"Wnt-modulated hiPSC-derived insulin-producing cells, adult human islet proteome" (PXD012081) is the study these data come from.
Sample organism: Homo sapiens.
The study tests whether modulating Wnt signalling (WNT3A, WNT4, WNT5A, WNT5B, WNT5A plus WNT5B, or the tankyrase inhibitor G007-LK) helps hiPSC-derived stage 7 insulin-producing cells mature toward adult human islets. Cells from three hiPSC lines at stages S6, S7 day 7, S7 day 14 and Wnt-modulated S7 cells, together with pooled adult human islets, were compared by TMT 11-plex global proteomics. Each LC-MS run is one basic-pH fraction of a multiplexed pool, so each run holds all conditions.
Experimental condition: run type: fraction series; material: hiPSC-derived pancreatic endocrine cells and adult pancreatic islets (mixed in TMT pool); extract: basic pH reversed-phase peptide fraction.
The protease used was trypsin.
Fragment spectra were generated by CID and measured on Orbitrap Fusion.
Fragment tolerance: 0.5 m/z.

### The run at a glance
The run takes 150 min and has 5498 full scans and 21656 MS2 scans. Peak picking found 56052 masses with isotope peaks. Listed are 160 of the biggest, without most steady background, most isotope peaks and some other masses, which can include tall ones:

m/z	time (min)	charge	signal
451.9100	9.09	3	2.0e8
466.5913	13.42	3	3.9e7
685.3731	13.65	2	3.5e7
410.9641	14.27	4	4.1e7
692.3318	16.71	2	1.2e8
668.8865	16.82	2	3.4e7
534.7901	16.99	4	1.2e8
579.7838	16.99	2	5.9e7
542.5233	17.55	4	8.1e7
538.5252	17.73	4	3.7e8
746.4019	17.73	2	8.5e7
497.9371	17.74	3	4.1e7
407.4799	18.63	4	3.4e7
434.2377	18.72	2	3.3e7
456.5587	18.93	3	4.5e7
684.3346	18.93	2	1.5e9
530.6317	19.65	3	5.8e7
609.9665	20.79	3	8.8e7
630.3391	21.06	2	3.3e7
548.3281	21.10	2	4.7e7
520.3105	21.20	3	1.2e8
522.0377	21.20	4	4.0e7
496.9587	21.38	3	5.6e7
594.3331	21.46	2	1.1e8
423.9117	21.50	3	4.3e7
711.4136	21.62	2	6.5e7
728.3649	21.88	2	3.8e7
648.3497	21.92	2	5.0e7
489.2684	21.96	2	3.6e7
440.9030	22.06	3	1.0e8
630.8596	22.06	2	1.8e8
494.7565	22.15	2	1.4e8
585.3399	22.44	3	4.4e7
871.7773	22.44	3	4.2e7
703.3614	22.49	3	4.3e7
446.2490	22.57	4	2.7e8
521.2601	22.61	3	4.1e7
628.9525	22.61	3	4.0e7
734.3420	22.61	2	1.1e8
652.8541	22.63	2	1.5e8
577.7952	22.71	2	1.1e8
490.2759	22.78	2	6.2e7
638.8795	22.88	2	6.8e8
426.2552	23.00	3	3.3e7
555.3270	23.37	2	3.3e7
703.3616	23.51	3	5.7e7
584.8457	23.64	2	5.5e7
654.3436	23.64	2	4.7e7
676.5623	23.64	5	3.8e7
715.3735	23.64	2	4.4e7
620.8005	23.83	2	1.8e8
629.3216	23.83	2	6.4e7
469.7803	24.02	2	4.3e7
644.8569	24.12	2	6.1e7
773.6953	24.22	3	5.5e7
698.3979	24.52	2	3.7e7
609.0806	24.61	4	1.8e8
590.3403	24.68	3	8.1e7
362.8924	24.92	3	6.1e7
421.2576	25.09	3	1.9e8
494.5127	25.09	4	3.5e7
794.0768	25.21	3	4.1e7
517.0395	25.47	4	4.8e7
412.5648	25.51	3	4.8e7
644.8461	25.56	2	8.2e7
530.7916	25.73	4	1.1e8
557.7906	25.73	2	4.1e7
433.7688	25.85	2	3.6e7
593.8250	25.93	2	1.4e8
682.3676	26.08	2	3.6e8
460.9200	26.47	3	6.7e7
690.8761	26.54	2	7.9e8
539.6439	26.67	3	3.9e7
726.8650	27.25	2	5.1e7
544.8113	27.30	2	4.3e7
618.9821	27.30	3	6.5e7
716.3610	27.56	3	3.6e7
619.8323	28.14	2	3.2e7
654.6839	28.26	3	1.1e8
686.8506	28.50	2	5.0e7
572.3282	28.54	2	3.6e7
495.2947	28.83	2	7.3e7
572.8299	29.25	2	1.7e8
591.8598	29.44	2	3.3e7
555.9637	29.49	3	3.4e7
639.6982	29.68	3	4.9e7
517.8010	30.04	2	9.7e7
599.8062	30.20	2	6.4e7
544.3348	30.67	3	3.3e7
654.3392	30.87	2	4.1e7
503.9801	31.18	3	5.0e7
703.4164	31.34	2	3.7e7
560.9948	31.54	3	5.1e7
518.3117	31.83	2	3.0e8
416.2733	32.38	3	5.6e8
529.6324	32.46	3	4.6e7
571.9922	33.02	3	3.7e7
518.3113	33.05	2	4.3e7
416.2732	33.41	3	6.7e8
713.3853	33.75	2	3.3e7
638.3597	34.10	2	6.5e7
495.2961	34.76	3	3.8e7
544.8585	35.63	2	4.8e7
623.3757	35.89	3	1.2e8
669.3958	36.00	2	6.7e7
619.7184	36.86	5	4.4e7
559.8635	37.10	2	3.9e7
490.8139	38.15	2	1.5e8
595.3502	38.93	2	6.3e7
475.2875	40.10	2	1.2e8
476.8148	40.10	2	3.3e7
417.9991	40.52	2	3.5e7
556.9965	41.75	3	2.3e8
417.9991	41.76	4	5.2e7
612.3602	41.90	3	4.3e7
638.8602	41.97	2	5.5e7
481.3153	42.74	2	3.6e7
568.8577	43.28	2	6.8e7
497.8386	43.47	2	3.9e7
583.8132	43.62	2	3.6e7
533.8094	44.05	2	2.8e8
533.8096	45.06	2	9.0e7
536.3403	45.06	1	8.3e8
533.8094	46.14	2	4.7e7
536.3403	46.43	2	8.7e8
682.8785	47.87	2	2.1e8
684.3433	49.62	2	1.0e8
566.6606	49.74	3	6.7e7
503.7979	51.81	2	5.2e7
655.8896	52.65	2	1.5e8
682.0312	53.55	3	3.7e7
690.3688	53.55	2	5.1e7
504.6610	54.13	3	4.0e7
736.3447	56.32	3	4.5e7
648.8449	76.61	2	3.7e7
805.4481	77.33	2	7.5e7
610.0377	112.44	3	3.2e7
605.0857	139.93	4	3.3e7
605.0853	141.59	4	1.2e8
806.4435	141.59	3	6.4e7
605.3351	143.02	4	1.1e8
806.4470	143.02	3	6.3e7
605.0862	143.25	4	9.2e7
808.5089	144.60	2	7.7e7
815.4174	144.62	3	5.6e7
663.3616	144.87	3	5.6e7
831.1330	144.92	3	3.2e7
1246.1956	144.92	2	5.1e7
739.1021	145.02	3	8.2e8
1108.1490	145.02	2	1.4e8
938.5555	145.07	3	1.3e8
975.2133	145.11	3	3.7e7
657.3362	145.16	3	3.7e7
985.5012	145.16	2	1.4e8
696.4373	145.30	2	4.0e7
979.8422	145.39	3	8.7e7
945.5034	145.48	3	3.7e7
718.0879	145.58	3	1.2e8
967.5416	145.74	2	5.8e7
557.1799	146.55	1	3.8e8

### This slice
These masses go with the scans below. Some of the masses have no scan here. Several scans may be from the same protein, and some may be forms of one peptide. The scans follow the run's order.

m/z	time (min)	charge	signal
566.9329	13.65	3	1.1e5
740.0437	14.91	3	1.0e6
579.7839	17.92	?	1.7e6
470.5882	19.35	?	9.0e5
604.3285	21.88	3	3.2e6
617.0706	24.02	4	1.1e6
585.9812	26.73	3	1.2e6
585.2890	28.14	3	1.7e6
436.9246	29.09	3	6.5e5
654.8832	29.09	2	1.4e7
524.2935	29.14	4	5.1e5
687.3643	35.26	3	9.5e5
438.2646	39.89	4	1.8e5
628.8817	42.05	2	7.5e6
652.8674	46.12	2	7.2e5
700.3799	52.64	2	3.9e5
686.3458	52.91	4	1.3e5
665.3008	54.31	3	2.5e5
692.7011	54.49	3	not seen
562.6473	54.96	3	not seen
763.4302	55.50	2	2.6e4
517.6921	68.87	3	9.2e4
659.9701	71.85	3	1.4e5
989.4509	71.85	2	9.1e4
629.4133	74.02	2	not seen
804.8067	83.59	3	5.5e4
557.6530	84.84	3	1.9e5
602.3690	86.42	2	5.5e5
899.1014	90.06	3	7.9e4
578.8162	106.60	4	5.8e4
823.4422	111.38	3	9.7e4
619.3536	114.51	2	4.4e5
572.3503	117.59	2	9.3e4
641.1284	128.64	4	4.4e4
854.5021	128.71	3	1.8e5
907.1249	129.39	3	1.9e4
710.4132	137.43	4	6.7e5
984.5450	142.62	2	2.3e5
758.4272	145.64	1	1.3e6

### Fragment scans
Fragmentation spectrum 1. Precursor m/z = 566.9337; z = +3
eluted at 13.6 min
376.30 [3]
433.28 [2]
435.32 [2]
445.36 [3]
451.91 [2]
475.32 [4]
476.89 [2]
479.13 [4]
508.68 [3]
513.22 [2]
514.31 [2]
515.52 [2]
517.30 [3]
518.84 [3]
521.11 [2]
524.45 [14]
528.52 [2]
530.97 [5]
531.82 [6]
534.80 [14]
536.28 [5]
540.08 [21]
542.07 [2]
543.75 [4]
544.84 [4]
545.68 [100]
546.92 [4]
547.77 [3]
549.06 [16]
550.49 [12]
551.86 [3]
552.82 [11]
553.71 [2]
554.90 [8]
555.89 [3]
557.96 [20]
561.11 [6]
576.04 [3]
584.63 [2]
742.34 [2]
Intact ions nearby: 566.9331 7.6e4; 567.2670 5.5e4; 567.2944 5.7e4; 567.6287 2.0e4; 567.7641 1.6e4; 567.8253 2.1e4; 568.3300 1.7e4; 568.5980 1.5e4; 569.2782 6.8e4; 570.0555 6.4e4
Peak annotations:
- 376.30: y1
- 536.28: y2
- 742.34: b4
Match: [TMT6plex]-DM[Oxidation]LHC[Carbamidomethyl]NM[Oxidation]C[Carbamidomethyl]K[TMT6plex] (confidence 90%)

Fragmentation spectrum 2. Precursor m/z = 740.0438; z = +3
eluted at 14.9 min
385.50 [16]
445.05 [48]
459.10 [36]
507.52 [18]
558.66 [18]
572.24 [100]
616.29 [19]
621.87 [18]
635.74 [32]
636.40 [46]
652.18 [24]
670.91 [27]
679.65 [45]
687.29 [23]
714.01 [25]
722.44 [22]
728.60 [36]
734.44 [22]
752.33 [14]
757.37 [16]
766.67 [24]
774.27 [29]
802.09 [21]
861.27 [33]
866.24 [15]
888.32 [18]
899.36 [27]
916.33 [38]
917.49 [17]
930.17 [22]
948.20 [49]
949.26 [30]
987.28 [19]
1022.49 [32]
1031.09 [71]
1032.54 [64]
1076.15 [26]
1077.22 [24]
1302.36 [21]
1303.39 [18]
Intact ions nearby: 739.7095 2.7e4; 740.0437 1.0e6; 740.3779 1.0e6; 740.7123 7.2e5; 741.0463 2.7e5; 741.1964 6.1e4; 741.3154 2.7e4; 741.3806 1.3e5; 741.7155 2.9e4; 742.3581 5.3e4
Peak annotations:
- 385.50: b5(2+)
- 459.10: b6(2+)
- 507.52: b7(2+)
- 572.24: b8(2+)
- 616.29: y5
- 635.74: b9(2+)
- 652.18: y12(2+)
- 679.65: b10(2+)
- 687.29: y6
- 752.33: b5-17
- 757.37: b12-18(2+) or y7-17
- 766.67: b12(2+)
- 774.27: y7
- 802.09: b13(2+)
- 861.27: y8
- 866.24: b14(2+)
- 888.32: a6
- 899.36: b6-17
- 916.33: b6
- 917.49: b6 iso1
- 930.17: b15(2+)
- 948.20: y9
- 949.26: y9 iso1
- 987.28: b16(2+)
- 1022.49: b17(2+)
- 1076.15: y10
- 1302.36: y12
- 1303.39: y12 iso1
Match: [TMT6plex]-ARPSQFPEQSSSAQQNAR (confidence 99%)

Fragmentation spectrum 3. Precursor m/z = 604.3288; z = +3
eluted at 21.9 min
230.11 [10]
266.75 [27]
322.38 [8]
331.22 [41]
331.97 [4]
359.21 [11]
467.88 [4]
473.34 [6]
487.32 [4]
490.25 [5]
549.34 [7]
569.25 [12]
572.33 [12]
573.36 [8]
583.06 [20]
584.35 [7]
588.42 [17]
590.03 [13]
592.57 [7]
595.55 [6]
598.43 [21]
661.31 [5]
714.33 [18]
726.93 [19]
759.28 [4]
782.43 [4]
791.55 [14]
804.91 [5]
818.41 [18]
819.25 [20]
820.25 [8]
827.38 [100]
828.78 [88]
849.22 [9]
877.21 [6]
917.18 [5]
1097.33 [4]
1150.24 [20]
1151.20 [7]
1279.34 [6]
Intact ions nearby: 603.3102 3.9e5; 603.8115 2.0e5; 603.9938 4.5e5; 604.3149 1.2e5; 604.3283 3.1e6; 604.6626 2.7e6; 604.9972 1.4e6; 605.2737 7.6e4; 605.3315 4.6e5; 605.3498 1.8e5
Peak annotations:
- 266.75: y2(2+)
- 331.22: a1
- 359.21: b1
- 467.88: y6(2+)
- 473.34: b2
- 549.34: y7(2+)
- 583.06: b3-18
- 584.35: b3-17
- 598.43: prec-18(3+)
- 714.33: b4
- 726.93: y10(2+)
- 759.28: y4-17
- 819.25: b10(2+)
- 877.21: b5
- 1097.33: y7
Match: [TMT6plex]-ENQIYSADEK[TMT6plex]R (confidence 99%)

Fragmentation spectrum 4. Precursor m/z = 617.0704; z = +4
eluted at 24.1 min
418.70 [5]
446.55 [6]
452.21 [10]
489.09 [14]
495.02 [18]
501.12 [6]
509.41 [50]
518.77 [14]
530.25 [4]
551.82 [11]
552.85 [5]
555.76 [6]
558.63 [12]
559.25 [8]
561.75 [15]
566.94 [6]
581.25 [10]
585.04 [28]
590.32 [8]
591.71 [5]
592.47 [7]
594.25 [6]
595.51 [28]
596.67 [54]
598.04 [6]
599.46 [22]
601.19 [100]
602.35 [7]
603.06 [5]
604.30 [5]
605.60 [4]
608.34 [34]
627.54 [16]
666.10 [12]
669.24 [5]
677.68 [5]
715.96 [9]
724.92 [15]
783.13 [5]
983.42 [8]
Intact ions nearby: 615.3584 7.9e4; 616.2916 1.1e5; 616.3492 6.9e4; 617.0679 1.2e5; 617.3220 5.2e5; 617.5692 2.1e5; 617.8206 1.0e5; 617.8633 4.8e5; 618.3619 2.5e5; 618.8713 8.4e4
Peak annotations:
- 452.21: y3-17
- 495.02: b9(3+)
- 509.41: b5(2+)
- 518.77: b10(3+)
- 559.25: b6(2+)
- 561.75: b11(3+)
- 581.25: y4-17
- 627.54: b7(2+)
- 669.24: y5
- 724.92: y12(2+)
- 983.42: y8
Match: [TMT6plex]-EATK[TMT6plex]EVHTQAENAEFM[Oxidation]R (confidence 65%); else other (confidence 35%)

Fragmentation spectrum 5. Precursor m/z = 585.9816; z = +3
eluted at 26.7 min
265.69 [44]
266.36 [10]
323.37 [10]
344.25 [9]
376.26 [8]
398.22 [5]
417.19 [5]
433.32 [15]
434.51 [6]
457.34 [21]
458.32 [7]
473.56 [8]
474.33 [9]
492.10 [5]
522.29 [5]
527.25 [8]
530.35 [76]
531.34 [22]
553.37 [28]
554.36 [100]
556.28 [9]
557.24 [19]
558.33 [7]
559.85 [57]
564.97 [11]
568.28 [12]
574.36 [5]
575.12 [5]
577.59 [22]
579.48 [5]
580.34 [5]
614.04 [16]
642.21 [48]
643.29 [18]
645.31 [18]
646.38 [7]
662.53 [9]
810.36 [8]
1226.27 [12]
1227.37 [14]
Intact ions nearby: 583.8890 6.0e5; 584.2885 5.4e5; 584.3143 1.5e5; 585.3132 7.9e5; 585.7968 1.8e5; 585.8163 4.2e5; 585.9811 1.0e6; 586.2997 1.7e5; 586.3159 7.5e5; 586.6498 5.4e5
Peak annotations:
- 265.69: y3(2+)
- 323.37: y4(2+)
- 344.25: b1
- 376.26: y1
- 433.32: y2
- 434.51: y2 iso1
- 457.34: b2
- 458.32: b2 iso1
- 473.56: y7(2+)
- 492.10: b7(2+)
- 530.35: y3
- 531.34: y3 iso1
- 556.28: b8(2+)
- 568.28: b3-17
- 614.04: b9(2+)
- 645.31: y4
- 646.38: y4 iso1
- 662.53: b10(2+)
- 810.36: b5
Match: [TMT6plex]-NLQPQGDEDPGK[TMT6plex] (confidence 99%)

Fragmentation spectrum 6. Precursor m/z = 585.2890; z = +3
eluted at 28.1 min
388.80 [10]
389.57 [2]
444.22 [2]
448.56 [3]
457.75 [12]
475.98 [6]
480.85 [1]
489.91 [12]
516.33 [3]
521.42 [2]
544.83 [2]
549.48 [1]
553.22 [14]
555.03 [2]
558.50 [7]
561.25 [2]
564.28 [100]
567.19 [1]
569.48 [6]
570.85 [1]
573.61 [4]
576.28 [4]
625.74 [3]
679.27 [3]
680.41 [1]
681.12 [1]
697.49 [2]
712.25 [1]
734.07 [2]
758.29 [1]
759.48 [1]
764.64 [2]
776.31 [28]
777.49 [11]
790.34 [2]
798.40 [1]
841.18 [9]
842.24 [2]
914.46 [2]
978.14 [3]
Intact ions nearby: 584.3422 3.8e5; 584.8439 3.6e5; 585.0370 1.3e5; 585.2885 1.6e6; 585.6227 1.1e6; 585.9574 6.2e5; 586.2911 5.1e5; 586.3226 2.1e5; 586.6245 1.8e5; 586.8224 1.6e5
Peak annotations:
- 388.80: y6(2+)
- 489.91: b6(2+)
- 516.33: y4
- 679.27: y5
- 680.41: y5 iso1
- 776.31: y6
- 777.49: y6 iso1
- 841.18: b5
- 842.24: b5 iso1
Match: [TMT6plex]-M[Oxidation]TFSEHPYNNLR (confidence 99%)

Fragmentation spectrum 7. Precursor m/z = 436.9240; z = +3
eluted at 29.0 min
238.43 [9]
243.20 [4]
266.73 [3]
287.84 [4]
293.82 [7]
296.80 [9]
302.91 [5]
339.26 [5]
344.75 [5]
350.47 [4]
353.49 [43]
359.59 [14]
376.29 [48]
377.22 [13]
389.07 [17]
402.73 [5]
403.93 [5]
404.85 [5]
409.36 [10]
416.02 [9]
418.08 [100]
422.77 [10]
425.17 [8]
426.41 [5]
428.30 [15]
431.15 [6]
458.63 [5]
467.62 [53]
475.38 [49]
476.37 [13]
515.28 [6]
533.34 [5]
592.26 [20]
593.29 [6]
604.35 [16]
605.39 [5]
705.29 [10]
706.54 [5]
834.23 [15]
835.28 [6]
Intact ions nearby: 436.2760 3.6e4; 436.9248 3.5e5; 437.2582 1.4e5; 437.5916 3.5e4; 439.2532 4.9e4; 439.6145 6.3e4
Peak annotations:
- 238.43: y2(2+)
- 296.80: b3(2+)
- 302.91: y3(2+)
- 353.49: b4(2+)
- 359.59: y4(2+)
- 376.29: y1
- 418.08: b5(2+)
- 467.62: b6(2+)
- 475.38: y2
- 476.37: y2 iso1
- 592.26: b3
- 593.29: b3 iso1
- 604.35: y3
- 605.39: y3 iso1
- 705.29: b4
- 834.23: b5
- 835.28: b5 iso1
Match: [TMT6plex]-M[Oxidation]SQLEVK[TMT6plex] (confidence 99%)

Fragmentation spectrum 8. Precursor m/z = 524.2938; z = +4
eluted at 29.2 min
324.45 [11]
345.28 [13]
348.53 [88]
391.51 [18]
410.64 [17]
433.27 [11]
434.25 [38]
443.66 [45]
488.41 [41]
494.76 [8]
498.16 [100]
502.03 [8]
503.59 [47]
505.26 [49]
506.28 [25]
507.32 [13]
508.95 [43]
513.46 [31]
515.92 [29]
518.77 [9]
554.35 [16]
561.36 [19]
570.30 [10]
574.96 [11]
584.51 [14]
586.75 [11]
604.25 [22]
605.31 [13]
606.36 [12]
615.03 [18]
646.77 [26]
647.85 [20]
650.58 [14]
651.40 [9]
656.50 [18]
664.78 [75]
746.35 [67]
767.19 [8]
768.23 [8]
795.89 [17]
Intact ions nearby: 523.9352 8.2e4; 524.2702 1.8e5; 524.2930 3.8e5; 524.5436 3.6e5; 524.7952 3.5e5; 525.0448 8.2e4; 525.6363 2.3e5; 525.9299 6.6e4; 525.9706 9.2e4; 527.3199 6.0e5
Peak annotations:
- 345.28: y3
- 443.66: b8(3+)
- 503.59: y13(3+)
- 505.26: y4
- 584.51: y10(2+)
- 604.25: y5
- 615.03: b7(2+)
- 664.78: b8(2+)
- 746.35: b9(2+)
Match: [TMT6plex]-K[TMT6plex]SRPDEGVYVC[Carbamidomethyl]VAR (confidence 99%)

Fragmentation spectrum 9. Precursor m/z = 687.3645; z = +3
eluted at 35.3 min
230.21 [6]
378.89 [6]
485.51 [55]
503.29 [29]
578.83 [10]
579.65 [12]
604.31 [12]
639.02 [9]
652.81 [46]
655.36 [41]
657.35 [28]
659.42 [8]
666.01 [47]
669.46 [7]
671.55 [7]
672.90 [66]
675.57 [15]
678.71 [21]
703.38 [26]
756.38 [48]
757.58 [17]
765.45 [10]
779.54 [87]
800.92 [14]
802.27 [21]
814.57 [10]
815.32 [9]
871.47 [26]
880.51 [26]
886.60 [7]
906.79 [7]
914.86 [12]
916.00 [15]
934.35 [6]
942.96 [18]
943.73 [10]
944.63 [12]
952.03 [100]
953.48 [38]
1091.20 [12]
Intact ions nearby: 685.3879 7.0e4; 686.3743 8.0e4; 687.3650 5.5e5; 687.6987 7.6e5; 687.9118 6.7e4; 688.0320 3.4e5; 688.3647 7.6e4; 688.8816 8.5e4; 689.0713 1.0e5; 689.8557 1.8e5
Peak annotations:
- 378.89: y7(2+)
- 485.51: y9(2+)
- 503.29: b3
- 604.31: b4
- 652.81: b10(2+)
- 659.42: y6
- 703.38: b5
- 756.38: y7
- 757.58: y7 iso1
- 765.45: b12(2+)
- 779.54: y14(2+)
- 871.47: b14(2+) or y16-18(2+)
- 880.51: y16(2+)
- 914.86: b15(2+)
Match: [TMT6plex]-ASDTVVC[Carbamidomethyl]EGRPQVLSGR (confidence 99%)

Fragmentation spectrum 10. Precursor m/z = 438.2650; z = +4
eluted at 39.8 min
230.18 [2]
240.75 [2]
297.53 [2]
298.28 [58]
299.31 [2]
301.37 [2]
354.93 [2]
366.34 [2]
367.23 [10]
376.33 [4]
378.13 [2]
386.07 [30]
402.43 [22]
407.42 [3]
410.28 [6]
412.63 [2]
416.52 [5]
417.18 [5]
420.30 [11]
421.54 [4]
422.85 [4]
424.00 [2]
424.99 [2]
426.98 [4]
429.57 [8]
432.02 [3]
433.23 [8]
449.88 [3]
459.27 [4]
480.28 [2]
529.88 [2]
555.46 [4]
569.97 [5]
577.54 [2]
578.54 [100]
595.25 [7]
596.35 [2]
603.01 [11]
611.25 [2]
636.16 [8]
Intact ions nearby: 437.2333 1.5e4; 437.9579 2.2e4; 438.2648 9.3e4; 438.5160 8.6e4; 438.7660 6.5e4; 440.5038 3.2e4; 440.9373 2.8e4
Peak annotations:
- 298.28: b3(2+)
- 367.23: b1
- 376.33: y1
- 386.07: y8(3+)
- 402.43: b8(3+)
- 433.23: y2
- 529.88: y7(2+)
- 578.54: y8(2+)
- 595.25: b3
- 596.35: b3 iso1
- 603.01: b8(2+)
- 636.16: y9(2+)
Match: [TMT6plex]-HLDPIRENLGK[TMT6plex] (confidence 99%)

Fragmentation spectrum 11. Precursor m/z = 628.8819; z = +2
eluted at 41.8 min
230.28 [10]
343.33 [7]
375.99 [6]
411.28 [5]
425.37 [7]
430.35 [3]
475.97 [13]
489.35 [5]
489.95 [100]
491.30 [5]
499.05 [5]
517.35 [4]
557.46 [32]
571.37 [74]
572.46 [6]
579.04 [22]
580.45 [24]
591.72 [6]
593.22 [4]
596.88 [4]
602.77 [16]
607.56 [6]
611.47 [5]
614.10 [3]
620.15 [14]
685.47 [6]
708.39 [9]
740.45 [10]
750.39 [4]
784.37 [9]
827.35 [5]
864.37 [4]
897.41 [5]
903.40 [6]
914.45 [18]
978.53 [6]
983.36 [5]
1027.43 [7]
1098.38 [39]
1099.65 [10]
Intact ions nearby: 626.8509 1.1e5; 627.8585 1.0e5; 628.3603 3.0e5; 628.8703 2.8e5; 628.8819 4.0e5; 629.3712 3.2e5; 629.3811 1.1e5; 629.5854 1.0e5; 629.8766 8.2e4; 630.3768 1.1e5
Peak annotations:
- 343.33: b1
- 430.35: b2
- 489.35: a3
- 517.35: b3
- 620.15: prec-18(2+)
- 685.47: b5
- 740.45: y7
- 784.37: b6
- 827.35: y8
- 914.45: y9
Match: [TMT6plex]-LSSPAVINAR (confidence 90%)

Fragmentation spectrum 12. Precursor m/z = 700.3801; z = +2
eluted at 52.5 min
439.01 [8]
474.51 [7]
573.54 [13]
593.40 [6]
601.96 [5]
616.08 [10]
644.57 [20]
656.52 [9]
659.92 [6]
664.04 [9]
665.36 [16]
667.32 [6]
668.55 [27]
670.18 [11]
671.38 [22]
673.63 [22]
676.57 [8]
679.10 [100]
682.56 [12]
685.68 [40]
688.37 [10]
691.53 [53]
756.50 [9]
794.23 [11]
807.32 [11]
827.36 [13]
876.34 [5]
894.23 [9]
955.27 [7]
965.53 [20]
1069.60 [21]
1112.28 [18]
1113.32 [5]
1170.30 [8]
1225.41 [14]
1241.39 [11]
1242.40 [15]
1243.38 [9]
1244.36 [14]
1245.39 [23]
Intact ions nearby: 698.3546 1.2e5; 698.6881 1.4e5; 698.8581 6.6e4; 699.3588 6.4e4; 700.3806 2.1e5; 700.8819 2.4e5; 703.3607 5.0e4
Peak annotations:
- 573.54: b3
- 593.40: y5
- 644.57: b4
- 691.53: prec-18(2+)
- 756.50: y6
- 807.32: b5
- 827.36: y7
- 876.34: b6-18
- 894.23: b6
- 955.27: y8
- 965.53: b7
- 1069.60: y9
- 1225.41: b9
Match: [TMT6plex]-TNQAYSAFLR (confidence 99%)

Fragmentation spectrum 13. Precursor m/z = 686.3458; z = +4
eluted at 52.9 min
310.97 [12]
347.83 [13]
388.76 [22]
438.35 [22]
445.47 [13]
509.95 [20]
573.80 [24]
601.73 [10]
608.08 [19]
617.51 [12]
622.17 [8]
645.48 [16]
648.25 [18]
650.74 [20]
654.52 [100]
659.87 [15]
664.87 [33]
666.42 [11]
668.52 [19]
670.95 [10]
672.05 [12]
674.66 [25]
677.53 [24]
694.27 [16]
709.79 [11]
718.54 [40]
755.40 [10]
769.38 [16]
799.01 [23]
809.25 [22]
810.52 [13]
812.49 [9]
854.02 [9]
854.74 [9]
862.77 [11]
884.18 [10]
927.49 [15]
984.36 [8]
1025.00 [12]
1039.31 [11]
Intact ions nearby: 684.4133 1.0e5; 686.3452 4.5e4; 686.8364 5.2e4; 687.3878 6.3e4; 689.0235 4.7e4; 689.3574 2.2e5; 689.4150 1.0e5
Peak annotations:
- 347.83: y6(2+)
- 388.76: b5(2+)
- 438.35: b2
- 445.47: b6(2+)
- 509.95: b7(2+)
- 573.80: b8(2+)
- 617.51: b9(2+)
- 648.25: b4
- 654.52: y12(2+)
- 694.27: y6
- 718.54: b11(2+)
- 755.40: y14(2+)
- 799.01: y15(2+)
- 809.25: y7
- 810.52: b13(2+)
- 862.77: y16(2+)
- 927.49: y17(2+)
- 984.36: y18(2+)
- 1025.00: b17(2+)
Match: [TMT6plex]-AHPLQLEQSSDPSNSIDGPDHLR (confidence 99%)

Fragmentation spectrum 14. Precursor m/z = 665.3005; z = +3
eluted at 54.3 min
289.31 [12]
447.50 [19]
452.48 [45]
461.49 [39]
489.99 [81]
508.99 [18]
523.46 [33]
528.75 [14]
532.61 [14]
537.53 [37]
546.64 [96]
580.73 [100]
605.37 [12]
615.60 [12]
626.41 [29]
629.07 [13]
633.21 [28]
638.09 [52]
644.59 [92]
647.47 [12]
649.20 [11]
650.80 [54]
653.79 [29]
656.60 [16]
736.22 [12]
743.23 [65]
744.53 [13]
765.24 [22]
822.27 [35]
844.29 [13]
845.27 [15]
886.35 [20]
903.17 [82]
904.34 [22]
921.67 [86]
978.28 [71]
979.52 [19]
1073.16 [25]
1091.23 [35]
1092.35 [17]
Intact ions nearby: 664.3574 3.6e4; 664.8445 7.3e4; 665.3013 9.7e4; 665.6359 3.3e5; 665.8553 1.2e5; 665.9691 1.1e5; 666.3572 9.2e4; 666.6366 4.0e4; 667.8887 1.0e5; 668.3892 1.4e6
Peak annotations:
- 289.31: y2
- 452.48: y7(2+)
- 489.99: b7(2+)
- 508.99: y8(2+)
- 537.53: y9(2+)
- 546.64: b8(2+)
- 605.37: b3
- 615.60: y11(2+)
- 626.41: b9(2+)
- 736.22: b11(2+)
- 743.23: y6
- 765.24: b4
- 822.27: b5
- 844.29: b13-18(2+)
- 903.17: y7
- 978.28: b7
- 1073.16: y9
Match: [TMT6plex]-NNFC[Carbamidomethyl]GVGIC[Carbamidomethyl]YGSM[Oxidation]NR (confidence 99%)

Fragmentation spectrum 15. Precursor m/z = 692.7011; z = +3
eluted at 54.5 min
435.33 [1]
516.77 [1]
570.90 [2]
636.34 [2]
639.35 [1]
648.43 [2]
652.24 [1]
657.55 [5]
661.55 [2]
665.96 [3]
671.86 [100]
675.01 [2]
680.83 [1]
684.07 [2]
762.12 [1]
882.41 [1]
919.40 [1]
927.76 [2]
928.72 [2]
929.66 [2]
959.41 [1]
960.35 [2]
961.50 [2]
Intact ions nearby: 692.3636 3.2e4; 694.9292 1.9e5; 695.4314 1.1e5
Peak annotations: no assignments
Match: [TMT6plex]-METQSM[Oxidation]YVSELK[TMT6plex]R (confidence 30%); else [TMT6plex]-M[Oxidation]ETQSMYVSELK[TMT6plex]R (confidence 30%); else other (confidence 40%)

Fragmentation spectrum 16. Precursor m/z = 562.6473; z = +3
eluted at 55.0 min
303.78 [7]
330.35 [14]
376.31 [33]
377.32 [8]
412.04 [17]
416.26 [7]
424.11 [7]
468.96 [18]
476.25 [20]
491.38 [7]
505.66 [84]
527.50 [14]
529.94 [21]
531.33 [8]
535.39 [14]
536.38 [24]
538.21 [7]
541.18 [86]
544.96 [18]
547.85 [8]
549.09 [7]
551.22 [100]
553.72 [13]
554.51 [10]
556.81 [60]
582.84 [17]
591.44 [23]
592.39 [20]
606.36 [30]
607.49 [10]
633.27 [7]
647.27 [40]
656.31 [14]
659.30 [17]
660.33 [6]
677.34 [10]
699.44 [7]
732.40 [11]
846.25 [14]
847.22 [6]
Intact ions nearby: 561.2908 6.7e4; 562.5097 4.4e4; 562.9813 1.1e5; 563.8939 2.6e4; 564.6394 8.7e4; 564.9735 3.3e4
Peak annotations:
- 303.78: y3(2+)
- 376.31: y1
- 377.32: y1 iso1
- 505.66: b6(2+)
- 527.50: y7(2+)
- 541.18: b7(2+)
- 556.81: prec-18(3+)
- 591.44: b8(2+)
- 606.36: y3
- 607.49: y3 iso1
- 633.27: b3
- 677.34: y4
- 732.40: b4
Match: [TMT6plex]-QQFVNYATEK[TMT6plex] (confidence 99%)

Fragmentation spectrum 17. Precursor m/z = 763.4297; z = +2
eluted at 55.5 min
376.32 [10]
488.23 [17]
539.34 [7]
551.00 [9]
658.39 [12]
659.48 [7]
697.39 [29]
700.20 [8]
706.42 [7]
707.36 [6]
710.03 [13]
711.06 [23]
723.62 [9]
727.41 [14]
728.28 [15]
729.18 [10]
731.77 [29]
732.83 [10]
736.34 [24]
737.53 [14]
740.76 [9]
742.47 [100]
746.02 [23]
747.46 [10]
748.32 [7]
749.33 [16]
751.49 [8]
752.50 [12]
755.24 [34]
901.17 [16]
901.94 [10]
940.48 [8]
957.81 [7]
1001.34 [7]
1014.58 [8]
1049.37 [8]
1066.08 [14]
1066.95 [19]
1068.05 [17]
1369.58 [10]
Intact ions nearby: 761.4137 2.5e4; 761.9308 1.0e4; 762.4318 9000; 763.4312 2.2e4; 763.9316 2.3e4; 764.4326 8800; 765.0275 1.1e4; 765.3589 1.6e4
Peak annotations:
- 376.32: y1
- 488.23: b2
- 539.34: y2
- 658.39: b4
- 755.24: y4
Match: [TMT6plex]-EEVALSEYK[TMT6plex] (confidence 90%)

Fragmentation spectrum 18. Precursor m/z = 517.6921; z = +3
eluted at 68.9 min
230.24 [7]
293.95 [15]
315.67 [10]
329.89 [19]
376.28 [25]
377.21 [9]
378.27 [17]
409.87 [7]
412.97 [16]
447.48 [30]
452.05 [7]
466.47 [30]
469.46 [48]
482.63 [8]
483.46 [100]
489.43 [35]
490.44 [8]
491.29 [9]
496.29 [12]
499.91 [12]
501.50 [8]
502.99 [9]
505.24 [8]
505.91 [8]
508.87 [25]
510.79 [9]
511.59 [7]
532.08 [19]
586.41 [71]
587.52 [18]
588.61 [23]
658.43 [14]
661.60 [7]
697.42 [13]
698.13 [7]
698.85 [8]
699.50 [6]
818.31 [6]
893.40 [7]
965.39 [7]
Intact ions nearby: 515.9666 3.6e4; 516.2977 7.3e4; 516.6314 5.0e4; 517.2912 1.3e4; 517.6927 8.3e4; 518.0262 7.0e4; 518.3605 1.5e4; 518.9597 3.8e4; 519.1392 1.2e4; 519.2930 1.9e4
Peak annotations:
- 293.95: y3(2+)
- 329.89: b2(2+)
- 376.28: y1
- 377.21: y1 iso1
- 378.27: b3(2+)
- 447.48: y6(2+)
- 483.46: b5(2+)
- 489.43: y2
- 490.44: y2 iso1
- 532.08: b6(2+)
- 586.41: y3
- 588.61: b7(2+)
- 658.43: b2
- 699.50: y4
Match: [TMT6plex]-K[TMT6plex]APPIPLK[TMT6plex] (confidence 99%)

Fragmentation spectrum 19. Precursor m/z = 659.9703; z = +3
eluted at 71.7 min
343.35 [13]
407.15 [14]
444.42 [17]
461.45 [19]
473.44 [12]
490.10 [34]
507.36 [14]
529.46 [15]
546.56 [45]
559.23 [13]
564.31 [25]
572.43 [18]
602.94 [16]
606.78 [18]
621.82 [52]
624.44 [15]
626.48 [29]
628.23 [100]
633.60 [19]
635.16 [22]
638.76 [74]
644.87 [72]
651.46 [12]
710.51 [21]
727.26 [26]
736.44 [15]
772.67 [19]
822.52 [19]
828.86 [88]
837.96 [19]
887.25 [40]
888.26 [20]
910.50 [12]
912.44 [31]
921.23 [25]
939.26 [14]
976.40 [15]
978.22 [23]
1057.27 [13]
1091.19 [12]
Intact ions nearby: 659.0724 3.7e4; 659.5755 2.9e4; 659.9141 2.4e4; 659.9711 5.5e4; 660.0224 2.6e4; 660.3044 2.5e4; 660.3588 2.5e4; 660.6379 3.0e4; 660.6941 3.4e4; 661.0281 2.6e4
Against scan 14, the neutral mass is about 15.99 Da lighter. Shared peaks include that scan's b7, b8(2+), b9(2+) and b11(2+). Moved by the same mass, divided by the ion's charge: scan 14's y6 to 727.26, y7 to 887.25, y7(2+) to 444.42, y9 to 1057.27, y9(2+) to 529.46.
Peak annotations:
- 444.42: y7(2+)
- 490.10: b7(2+) or y4-17
- 507.36: y4
- 529.46: y9(2+)
- 546.56: b8(2+)
- 564.31: y5
- 626.48: b9(2+)
- 727.26: y6
- 736.44: b11(2+)
- 887.25: y7
- 888.26: y7 iso1
- 921.23: b6
- 978.22: b7
- 1057.27: y9
Match: [TMT6plex]-NNFC[Carbamidomethyl]GVGIC[Carbamidomethyl]YGSMNR (confidence 99%)

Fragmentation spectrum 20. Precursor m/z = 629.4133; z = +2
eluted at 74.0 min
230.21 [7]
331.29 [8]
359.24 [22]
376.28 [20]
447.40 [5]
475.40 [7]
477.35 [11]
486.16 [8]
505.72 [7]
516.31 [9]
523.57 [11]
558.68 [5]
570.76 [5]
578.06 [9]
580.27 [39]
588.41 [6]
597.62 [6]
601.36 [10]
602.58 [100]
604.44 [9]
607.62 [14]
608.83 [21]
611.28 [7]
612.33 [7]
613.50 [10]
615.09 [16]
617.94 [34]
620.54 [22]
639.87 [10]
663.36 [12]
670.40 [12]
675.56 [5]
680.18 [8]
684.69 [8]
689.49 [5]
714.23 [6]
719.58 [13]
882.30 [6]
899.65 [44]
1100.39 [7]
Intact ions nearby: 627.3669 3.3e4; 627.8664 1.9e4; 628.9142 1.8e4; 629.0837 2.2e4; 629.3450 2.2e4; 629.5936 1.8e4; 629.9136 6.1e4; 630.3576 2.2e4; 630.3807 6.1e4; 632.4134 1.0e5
Peak annotations:
- 331.29: a1
- 359.24: b1
- 376.28: y1
- 475.40: y2
- 588.41: y3
- 620.54: prec-18(2+)
- 670.40: b4
- 689.49: y4
- 899.65: y6
Match: [TMT6plex]-EPLTIVK[TMT6plex] (confidence 98%)

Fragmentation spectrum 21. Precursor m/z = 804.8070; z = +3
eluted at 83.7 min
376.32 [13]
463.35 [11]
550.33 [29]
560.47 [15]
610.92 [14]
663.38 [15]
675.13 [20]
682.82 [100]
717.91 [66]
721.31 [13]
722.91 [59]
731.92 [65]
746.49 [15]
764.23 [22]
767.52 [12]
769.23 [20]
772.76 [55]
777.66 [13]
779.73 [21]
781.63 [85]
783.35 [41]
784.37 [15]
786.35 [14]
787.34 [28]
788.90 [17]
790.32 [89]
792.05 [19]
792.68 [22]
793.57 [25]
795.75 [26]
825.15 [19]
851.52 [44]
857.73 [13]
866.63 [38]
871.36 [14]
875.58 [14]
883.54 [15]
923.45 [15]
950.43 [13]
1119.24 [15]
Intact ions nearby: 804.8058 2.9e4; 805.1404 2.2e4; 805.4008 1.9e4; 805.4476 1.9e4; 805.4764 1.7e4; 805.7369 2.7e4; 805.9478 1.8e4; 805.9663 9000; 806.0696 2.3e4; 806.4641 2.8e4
Peak annotations:
- 376.32: y1
- 463.35: y2
- 550.33: y3
- 560.47: b6(2+)
- 610.92: b7(2+)
- 663.38: y4
- 675.13: b8(2+)
- 682.82: y11(2+)
- 722.91: b9-18(2+)
- 731.92: b9(2+)
- 764.23: y5
- 781.63: b10(2+)
- 825.15: b11(2+)
- 851.52: y6
- 866.63: b12-18(2+)
- 875.58: b12(2+)
- 950.43: y7
Match: [TMT6plex]-TK[TMT6plex]FNVATQNVSTLSSK[TMT6plex] (confidence 99%)

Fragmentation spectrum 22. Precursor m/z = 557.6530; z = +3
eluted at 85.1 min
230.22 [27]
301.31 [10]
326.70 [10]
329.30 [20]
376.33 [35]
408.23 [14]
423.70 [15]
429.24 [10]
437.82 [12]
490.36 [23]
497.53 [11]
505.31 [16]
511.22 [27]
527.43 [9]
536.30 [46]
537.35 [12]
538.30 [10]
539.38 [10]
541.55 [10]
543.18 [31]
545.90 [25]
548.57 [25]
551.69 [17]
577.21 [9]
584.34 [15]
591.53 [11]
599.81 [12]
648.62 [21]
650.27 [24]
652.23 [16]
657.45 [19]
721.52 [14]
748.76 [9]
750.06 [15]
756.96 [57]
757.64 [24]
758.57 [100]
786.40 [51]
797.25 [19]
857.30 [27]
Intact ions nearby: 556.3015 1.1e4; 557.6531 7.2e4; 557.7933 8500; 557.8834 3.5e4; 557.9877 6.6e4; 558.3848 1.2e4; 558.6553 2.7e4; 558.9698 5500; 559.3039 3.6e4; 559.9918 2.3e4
Peak annotations:
- 376.33: y1
- 490.36: y2
- 511.22: b6(2+)
- 551.69: prec-18(3+)
- 591.53: b7(2+)
- 648.62: b8(2+)
- 650.27: y3
- 797.25: y4
Match: [TMT6plex]-LREFVFC[Carbamidomethyl]NK[TMT6plex] (confidence 95%)

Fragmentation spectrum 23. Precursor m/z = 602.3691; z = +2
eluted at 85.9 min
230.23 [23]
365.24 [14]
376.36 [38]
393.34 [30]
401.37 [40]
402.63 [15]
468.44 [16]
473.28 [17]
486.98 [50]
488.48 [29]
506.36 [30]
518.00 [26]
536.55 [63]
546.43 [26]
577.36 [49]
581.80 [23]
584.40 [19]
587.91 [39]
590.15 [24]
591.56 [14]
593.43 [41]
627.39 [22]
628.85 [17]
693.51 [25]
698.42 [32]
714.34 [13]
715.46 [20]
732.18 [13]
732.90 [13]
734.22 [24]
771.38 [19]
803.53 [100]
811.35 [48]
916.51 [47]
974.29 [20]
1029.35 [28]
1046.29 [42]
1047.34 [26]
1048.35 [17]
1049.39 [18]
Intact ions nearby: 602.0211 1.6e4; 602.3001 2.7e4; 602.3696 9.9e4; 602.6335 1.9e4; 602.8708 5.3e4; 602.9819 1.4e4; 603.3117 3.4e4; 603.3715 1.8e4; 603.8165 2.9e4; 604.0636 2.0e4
Peak annotations:
- 365.24: a1
- 393.34: b1
- 401.37: y3
- 488.48: b2-18
- 506.36: b2
- 577.36: b3
- 593.43: prec-18(2+)
- 627.39: y5
- 698.42: y6
- 803.53: b5
- 811.35: y7
- 916.51: b6
Match: [TMT6plex]-YIAPEILR (confidence 99%)

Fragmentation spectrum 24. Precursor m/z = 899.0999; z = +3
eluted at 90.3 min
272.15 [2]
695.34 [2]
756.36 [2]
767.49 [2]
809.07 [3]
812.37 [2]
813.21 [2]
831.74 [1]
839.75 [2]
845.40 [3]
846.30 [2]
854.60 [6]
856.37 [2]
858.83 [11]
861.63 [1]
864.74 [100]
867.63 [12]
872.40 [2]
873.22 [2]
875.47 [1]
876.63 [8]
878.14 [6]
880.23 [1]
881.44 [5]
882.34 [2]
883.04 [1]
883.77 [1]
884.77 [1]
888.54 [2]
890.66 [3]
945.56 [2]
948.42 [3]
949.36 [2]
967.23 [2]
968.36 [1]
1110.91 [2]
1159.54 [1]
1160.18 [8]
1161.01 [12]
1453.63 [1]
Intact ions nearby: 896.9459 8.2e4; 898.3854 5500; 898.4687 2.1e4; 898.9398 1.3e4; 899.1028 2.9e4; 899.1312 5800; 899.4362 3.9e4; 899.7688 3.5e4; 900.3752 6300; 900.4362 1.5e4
Peak annotations: no assignments
Match: no reliable match

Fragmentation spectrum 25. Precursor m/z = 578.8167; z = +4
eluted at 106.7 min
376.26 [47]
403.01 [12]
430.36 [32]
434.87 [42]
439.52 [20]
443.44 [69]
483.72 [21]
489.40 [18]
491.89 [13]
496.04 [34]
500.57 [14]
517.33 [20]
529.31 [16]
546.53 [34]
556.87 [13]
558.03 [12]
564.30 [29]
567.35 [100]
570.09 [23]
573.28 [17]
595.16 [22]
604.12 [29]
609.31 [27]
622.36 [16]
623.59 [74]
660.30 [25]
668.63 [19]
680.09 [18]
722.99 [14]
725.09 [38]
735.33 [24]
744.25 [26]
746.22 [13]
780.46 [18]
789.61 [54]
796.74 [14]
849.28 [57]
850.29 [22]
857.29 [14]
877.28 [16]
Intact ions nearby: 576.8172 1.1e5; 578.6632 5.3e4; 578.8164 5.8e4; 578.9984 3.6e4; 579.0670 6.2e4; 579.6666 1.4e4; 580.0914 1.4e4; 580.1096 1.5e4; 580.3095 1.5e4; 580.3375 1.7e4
Peak annotations:
- 573.28: y4
- 604.12: y7(2+)
- 622.36: b3
- 668.63: y8(2+)
- 725.09: y9(2+)
- 735.33: b4
- 789.61: y10(2+)
- 849.28: y6
- 850.29: y6 iso1
Match: [TMT6plex]-YQTLELEK[TMT6plex]EFHFNR (confidence 99%)

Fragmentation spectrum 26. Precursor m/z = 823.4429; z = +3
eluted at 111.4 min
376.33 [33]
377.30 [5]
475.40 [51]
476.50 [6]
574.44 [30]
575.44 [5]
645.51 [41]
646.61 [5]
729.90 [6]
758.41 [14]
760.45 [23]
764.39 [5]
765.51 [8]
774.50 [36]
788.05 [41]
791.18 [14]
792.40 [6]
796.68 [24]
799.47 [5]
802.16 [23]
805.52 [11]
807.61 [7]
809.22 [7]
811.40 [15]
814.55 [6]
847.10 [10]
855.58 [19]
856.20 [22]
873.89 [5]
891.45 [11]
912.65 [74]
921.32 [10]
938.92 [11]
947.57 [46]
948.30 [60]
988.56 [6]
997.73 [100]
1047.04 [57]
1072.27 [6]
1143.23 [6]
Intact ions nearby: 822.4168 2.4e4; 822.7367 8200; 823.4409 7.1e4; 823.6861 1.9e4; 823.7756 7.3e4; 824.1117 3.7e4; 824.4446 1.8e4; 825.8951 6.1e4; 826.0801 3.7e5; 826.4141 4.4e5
Peak annotations:
- 376.33: y1
- 377.30: y1 iso1
- 475.40: y2
- 476.50: y2 iso1
- 574.44: y3
- 575.44: y3 iso1
- 645.51: y4
- 646.61: y4 iso1
- 758.41: y5
- 760.45: b6
- 765.51: b13-18(2+)
- 774.50: b13(2+)
- 847.10: b14-18(2+)
- 856.20: b14(2+)
- 912.65: b15(2+)
- 938.92: b16-18(2+)
- 948.30: b16(2+)
- 988.56: b17-18(2+)
- 997.73: b17(2+)
- 1047.04: b18(2+)
Match: [TMT6plex]-ALGDSSPSQAM[Oxidation]QEYIAVVK[TMT6plex] (confidence 99%)

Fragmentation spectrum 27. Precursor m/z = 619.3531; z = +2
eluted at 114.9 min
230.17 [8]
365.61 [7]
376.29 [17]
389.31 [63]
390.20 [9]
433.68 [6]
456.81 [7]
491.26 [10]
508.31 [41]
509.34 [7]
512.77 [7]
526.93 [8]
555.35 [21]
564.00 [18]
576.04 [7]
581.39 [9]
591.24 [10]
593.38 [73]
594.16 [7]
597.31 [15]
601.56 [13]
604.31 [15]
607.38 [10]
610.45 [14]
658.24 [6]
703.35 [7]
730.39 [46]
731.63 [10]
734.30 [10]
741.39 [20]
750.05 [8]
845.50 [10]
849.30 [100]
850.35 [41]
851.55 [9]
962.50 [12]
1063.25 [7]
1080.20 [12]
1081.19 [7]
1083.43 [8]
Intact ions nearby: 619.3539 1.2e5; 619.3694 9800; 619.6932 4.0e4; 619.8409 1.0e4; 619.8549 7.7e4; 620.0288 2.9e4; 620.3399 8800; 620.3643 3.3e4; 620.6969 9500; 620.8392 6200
Peak annotations:
- 365.61: y6(2+)
- 389.31: y3
- 390.20: y3 iso1
- 508.31: b2
- 509.34: b2 iso1
- 593.38: a3
- 610.45: prec-18(2+)
- 730.39: y6
- 734.30: b4
- 845.50: y7
- 849.30: b5
- 850.35: b5 iso1
- 962.50: b6
Match: [TMT6plex]-YDLLDLTR (confidence 99%)

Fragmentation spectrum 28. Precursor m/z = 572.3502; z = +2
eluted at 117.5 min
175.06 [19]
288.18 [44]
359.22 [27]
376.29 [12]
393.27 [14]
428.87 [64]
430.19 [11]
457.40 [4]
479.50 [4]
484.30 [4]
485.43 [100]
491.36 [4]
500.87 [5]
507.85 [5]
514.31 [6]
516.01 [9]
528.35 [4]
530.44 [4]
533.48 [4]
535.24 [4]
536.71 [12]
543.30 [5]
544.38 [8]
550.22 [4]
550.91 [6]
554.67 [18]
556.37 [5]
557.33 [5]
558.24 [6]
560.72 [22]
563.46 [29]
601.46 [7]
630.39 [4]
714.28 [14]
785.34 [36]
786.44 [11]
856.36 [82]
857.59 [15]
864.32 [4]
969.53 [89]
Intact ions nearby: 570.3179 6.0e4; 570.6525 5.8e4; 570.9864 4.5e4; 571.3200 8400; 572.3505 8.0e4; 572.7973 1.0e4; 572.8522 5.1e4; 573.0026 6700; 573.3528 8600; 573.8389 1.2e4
Peak annotations:
- 175.06: y1
- 288.18: y2
- 359.22: y3 or b1
- 393.27: y6(2+) or b4(2+)
- 428.87: b5(2+)
- 485.43: b6(2+)
- 563.46: prec-18(2+)
- 785.34: y6 or b4
- 856.36: b5
- 969.53: b6
Match: [TMT6plex]-ERRNAIR (confidence 20%); else [TMT6plex]-ERRNALR (confidence 20%); else other (confidence 60%)

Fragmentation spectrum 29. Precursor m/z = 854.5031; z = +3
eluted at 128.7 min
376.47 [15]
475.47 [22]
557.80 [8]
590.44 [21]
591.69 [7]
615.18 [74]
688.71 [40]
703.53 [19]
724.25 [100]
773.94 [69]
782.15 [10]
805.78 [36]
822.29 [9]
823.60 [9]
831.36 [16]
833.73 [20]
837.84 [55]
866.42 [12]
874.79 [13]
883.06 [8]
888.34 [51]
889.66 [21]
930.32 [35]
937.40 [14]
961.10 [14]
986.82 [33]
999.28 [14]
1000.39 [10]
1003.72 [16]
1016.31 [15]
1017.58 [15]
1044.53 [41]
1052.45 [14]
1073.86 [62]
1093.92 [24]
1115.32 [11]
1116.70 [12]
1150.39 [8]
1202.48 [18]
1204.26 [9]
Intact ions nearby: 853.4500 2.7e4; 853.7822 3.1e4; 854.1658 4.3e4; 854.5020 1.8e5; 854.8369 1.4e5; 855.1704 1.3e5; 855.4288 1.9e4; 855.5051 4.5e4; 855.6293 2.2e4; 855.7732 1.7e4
Peak annotations:
- 376.47: y1
- 475.47: y2
- 590.44: y3
- 615.18: b7(2+)
- 688.71: b8(2+)
- 703.53: y4
- 724.25: b9(2+)
- 773.94: b10(2+)
- 831.36: y5
- 837.84: b11(2+)
- 866.42: b12(2+)
- 888.34: y6
- 930.32: b13(2+)
- 986.82: b14(2+)
- 1044.53: b15(2+)
- 1093.92: b16(2+)
Match: [TMT6plex]-K[TMT6plex]VEQGLDFAVQGQLDVK[TMT6plex] (confidence 99%)

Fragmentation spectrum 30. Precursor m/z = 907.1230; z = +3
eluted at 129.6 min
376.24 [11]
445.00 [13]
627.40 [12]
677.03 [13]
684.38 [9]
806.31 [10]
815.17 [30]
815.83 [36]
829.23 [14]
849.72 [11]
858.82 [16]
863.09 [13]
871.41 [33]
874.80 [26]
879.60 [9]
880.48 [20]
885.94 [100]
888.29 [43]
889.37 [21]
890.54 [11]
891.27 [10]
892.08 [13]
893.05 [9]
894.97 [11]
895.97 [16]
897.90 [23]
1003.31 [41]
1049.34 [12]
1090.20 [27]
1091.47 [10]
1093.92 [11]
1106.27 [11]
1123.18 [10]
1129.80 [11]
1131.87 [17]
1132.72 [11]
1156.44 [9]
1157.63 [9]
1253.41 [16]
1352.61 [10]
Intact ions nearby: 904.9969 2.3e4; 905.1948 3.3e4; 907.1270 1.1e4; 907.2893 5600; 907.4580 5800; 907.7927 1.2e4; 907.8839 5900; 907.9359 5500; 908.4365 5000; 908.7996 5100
Peak annotations:
- 627.40: b10(2+) or y9(2+)
- 677.03: y4 or b11(2+)
- 684.38: y10(2+)
- 806.31: b13-18(2+)
- 815.83: b13(2+)
- 829.23: b6
- 849.72: b14-18(2+)
- 858.82: b14(2+)
- 888.29: y6
- 889.37: y6 iso1
- 1003.31: y7
- 1049.34: b8
- 1090.20: y8
- 1253.41: y9 or b10
- 1352.61: b11
Match: [TMT6plex]-ITGQSLGYGFVNYSDPNDADK[TMT6plex] (confidence 99%)

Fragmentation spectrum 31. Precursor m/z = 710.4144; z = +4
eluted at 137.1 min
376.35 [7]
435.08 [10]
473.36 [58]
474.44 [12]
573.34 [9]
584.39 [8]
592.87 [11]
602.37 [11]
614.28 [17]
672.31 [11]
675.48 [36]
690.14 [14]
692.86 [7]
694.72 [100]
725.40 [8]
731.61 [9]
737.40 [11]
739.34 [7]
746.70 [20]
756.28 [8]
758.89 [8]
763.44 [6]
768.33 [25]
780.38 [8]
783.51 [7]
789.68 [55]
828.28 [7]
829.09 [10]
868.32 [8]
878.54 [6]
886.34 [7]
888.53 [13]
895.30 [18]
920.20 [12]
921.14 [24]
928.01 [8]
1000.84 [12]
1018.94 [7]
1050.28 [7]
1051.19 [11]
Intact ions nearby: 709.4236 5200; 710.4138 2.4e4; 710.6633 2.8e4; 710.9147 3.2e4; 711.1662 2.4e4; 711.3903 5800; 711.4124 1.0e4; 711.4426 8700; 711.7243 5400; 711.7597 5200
Peak annotations:
- 376.35: y1
- 473.36: y2
- 474.44: y2 iso1
- 573.34: b3
- 584.39: y3-18
- 602.37: y3
- 614.28: y12(3+)
- 672.31: b4
- 739.34: y4
- 746.70: b16(3+)
- 756.28: y16(3+)
- 789.68: b17(3+)
- 886.34: b6
- 928.01: b13(2+)
Match: [TMT6plex]-DLDVITIPSK[TMT6plex]DVVM[Oxidation]VHEPK[TMT6plex] (confidence 99%)

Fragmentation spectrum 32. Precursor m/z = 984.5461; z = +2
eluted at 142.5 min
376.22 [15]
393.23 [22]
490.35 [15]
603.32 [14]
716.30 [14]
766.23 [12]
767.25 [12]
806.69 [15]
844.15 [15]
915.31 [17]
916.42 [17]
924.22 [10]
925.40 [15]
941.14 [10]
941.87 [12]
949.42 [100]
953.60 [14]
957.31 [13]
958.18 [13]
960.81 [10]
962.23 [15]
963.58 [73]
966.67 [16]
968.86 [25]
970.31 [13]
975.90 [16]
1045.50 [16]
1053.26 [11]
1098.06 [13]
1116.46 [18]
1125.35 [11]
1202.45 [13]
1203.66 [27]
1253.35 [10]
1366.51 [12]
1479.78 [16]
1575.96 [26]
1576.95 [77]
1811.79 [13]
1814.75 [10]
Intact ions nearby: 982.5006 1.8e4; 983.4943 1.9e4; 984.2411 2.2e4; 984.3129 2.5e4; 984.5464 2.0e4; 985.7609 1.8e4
Peak annotations:
- 376.22: y1
- 393.23: b1
- 490.35: y2 or b2
- 603.32: y3
- 716.30: y4
- 766.23: b4
- 915.31: y6
- 924.22: b6
- 1053.26: b7
- 1202.45: y9
- 1575.96: y12
Match: [TMT6plex]-YPFESAEAQLLNK[TMT6plex] (confidence 99%)

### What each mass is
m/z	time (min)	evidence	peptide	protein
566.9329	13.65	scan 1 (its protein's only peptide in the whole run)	[TMT6plex]-DM[Oxidation]LHC[Carbamidomethyl]NM[Oxidation]C[Carbamidomethyl]K[TMT6plex]	KMT2C (rests on one peptide)
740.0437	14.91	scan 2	[TMT6plex]-ARPSQFPEQSSSAQQNAR	KIF2A
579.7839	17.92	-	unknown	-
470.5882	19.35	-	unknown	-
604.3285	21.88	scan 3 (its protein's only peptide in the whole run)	[TMT6plex]-ENQIYSADEK[TMT6plex]R	NKAPL (or a close relative) (rests on one peptide)
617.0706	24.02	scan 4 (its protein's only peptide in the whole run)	[TMT6plex]-EATK[TMT6plex]EVHTQAENAEFM[Oxidation]R (uncertain)	HMOX1, if the peptide is right (rests on one peptide)
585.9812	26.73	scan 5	[TMT6plex]-NLQPQGDEDPGK[TMT6plex]	TBC1D9B
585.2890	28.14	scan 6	[TMT6plex]-M[Oxidation]TFSEHPYNNLR	CDK11A (or a close relative)
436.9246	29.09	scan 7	[TMT6plex]-M[Oxidation]SQLEVK[TMT6plex]	DSP
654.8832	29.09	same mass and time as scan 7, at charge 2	[TMT6plex]-M[Oxidation]SQLEVK[TMT6plex]	DSP
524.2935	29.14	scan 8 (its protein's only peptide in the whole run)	[TMT6plex]-K[TMT6plex]SRPDEGVYVC[Carbamidomethyl]VAR	ROBO1 (rests on one peptide)
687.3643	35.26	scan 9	[TMT6plex]-ASDTVVC[Carbamidomethyl]EGRPQVLSGR	PITPNM1
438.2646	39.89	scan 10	[TMT6plex]-HLDPIRENLGK[TMT6plex]	RIPK1
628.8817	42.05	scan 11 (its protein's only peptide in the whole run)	[TMT6plex]-LSSPAVINAR	PRSS3 (rests on one peptide)
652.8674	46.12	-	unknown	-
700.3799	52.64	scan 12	[TMT6plex]-TNQAYSAFLR	PITPNM1
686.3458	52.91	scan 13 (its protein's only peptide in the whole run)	[TMT6plex]-AHPLQLEQSSDPSNSIDGPDHLR	TRAPPC8 (rests on one peptide)
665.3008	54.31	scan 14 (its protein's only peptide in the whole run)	[TMT6plex]-NNFC[Carbamidomethyl]GVGIC[Carbamidomethyl]YGSM[Oxidation]NR	TRIM25 (rests on one peptide)
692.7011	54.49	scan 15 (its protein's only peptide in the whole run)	[TMT6plex]-METQSM[Oxidation]YVSELK[TMT6plex]R (only a guess)	TRAF6, if the peptide is right (rests on one peptide)
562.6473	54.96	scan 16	[TMT6plex]-QQFVNYATEK[TMT6plex]	MFN1
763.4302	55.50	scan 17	[TMT6plex]-EEVALSEYK[TMT6plex]	MAP2
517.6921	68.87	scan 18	[TMT6plex]-K[TMT6plex]APPIPLK[TMT6plex]	MGA
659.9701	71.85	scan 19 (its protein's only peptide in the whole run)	[TMT6plex]-NNFC[Carbamidomethyl]GVGIC[Carbamidomethyl]YGSMNR	TRIM25 (rests on one peptide)
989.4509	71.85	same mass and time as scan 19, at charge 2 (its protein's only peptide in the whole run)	[TMT6plex]-NNFC[Carbamidomethyl]GVGIC[Carbamidomethyl]YGSMNR	TRIM25 (rests on one peptide)
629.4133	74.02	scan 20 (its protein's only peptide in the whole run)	[TMT6plex]-EPLTIVK[TMT6plex]	TSEN2 (rests on one peptide)
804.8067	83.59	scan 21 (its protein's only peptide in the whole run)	[TMT6plex]-TK[TMT6plex]FNVATQNVSTLSSK[TMT6plex]	SENP5 (rests on one peptide)
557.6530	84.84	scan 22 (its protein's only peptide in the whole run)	[TMT6plex]-LREFVFC[Carbamidomethyl]NK[TMT6plex]	MRPL35 (rests on one peptide)
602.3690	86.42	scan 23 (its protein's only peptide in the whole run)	[TMT6plex]-YIAPEILR	PRKCI (or a close relative) (rests on one peptide)
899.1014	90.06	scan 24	unknown	-
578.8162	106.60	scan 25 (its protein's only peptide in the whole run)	[TMT6plex]-YQTLELEK[TMT6plex]EFHFNR	HOXA5 (or a close relative) (rests on one peptide)
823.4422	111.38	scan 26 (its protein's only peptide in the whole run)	[TMT6plex]-ALGDSSPSQAM[Oxidation]QEYIAVVK[TMT6plex]	ACBD6 (rests on one peptide)
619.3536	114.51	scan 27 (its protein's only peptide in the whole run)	[TMT6plex]-YDLLDLTR	NAGLU (rests on one peptide)
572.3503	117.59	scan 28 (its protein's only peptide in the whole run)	[TMT6plex]-ERRNAIR (only a guess)	ADAMTS17 (or a close relative), if the peptide is right (rests on one peptide)
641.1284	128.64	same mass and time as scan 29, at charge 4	[TMT6plex]-K[TMT6plex]VEQGLDFAVQGQLDVK[TMT6plex]	MAP2
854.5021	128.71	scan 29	[TMT6plex]-K[TMT6plex]VEQGLDFAVQGQLDVK[TMT6plex]	MAP2
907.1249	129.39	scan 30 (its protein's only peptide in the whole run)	[TMT6plex]-ITGQSLGYGFVNYSDPNDADK[TMT6plex]	ELAVL3 (rests on one peptide)
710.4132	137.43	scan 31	[TMT6plex]-DLDVITIPSK[TMT6plex]DVVM[Oxidation]VHEPK[TMT6plex]	KIF2A (or a close relative)
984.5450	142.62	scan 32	[TMT6plex]-YPFESAEAQLLNK[TMT6plex]	RRM1
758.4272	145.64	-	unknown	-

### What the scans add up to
- Scans 2 and 31: 2 peptides of Isoform 2 of Kinesin-like protein KIF2A (KIF2A, O00139-2). These scans cover residues 91-108 and 196-214 of its 660 residues. 1 of the peptides could also come from a close relative.
- Scans 9 and 12: 2 peptides of Membrane-associated phosphatidylinositol transfer protein 1 (PITPNM1, O00562). These scans cover residues 539-548 and 922-938 of its 1244 residues.
- Scans 17 and 29: 2 peptides of Microtubule-associated protein 2 (MAP2, P11137). These scans cover residues 1033-1049 and 1357-1365 of its 1827 residues.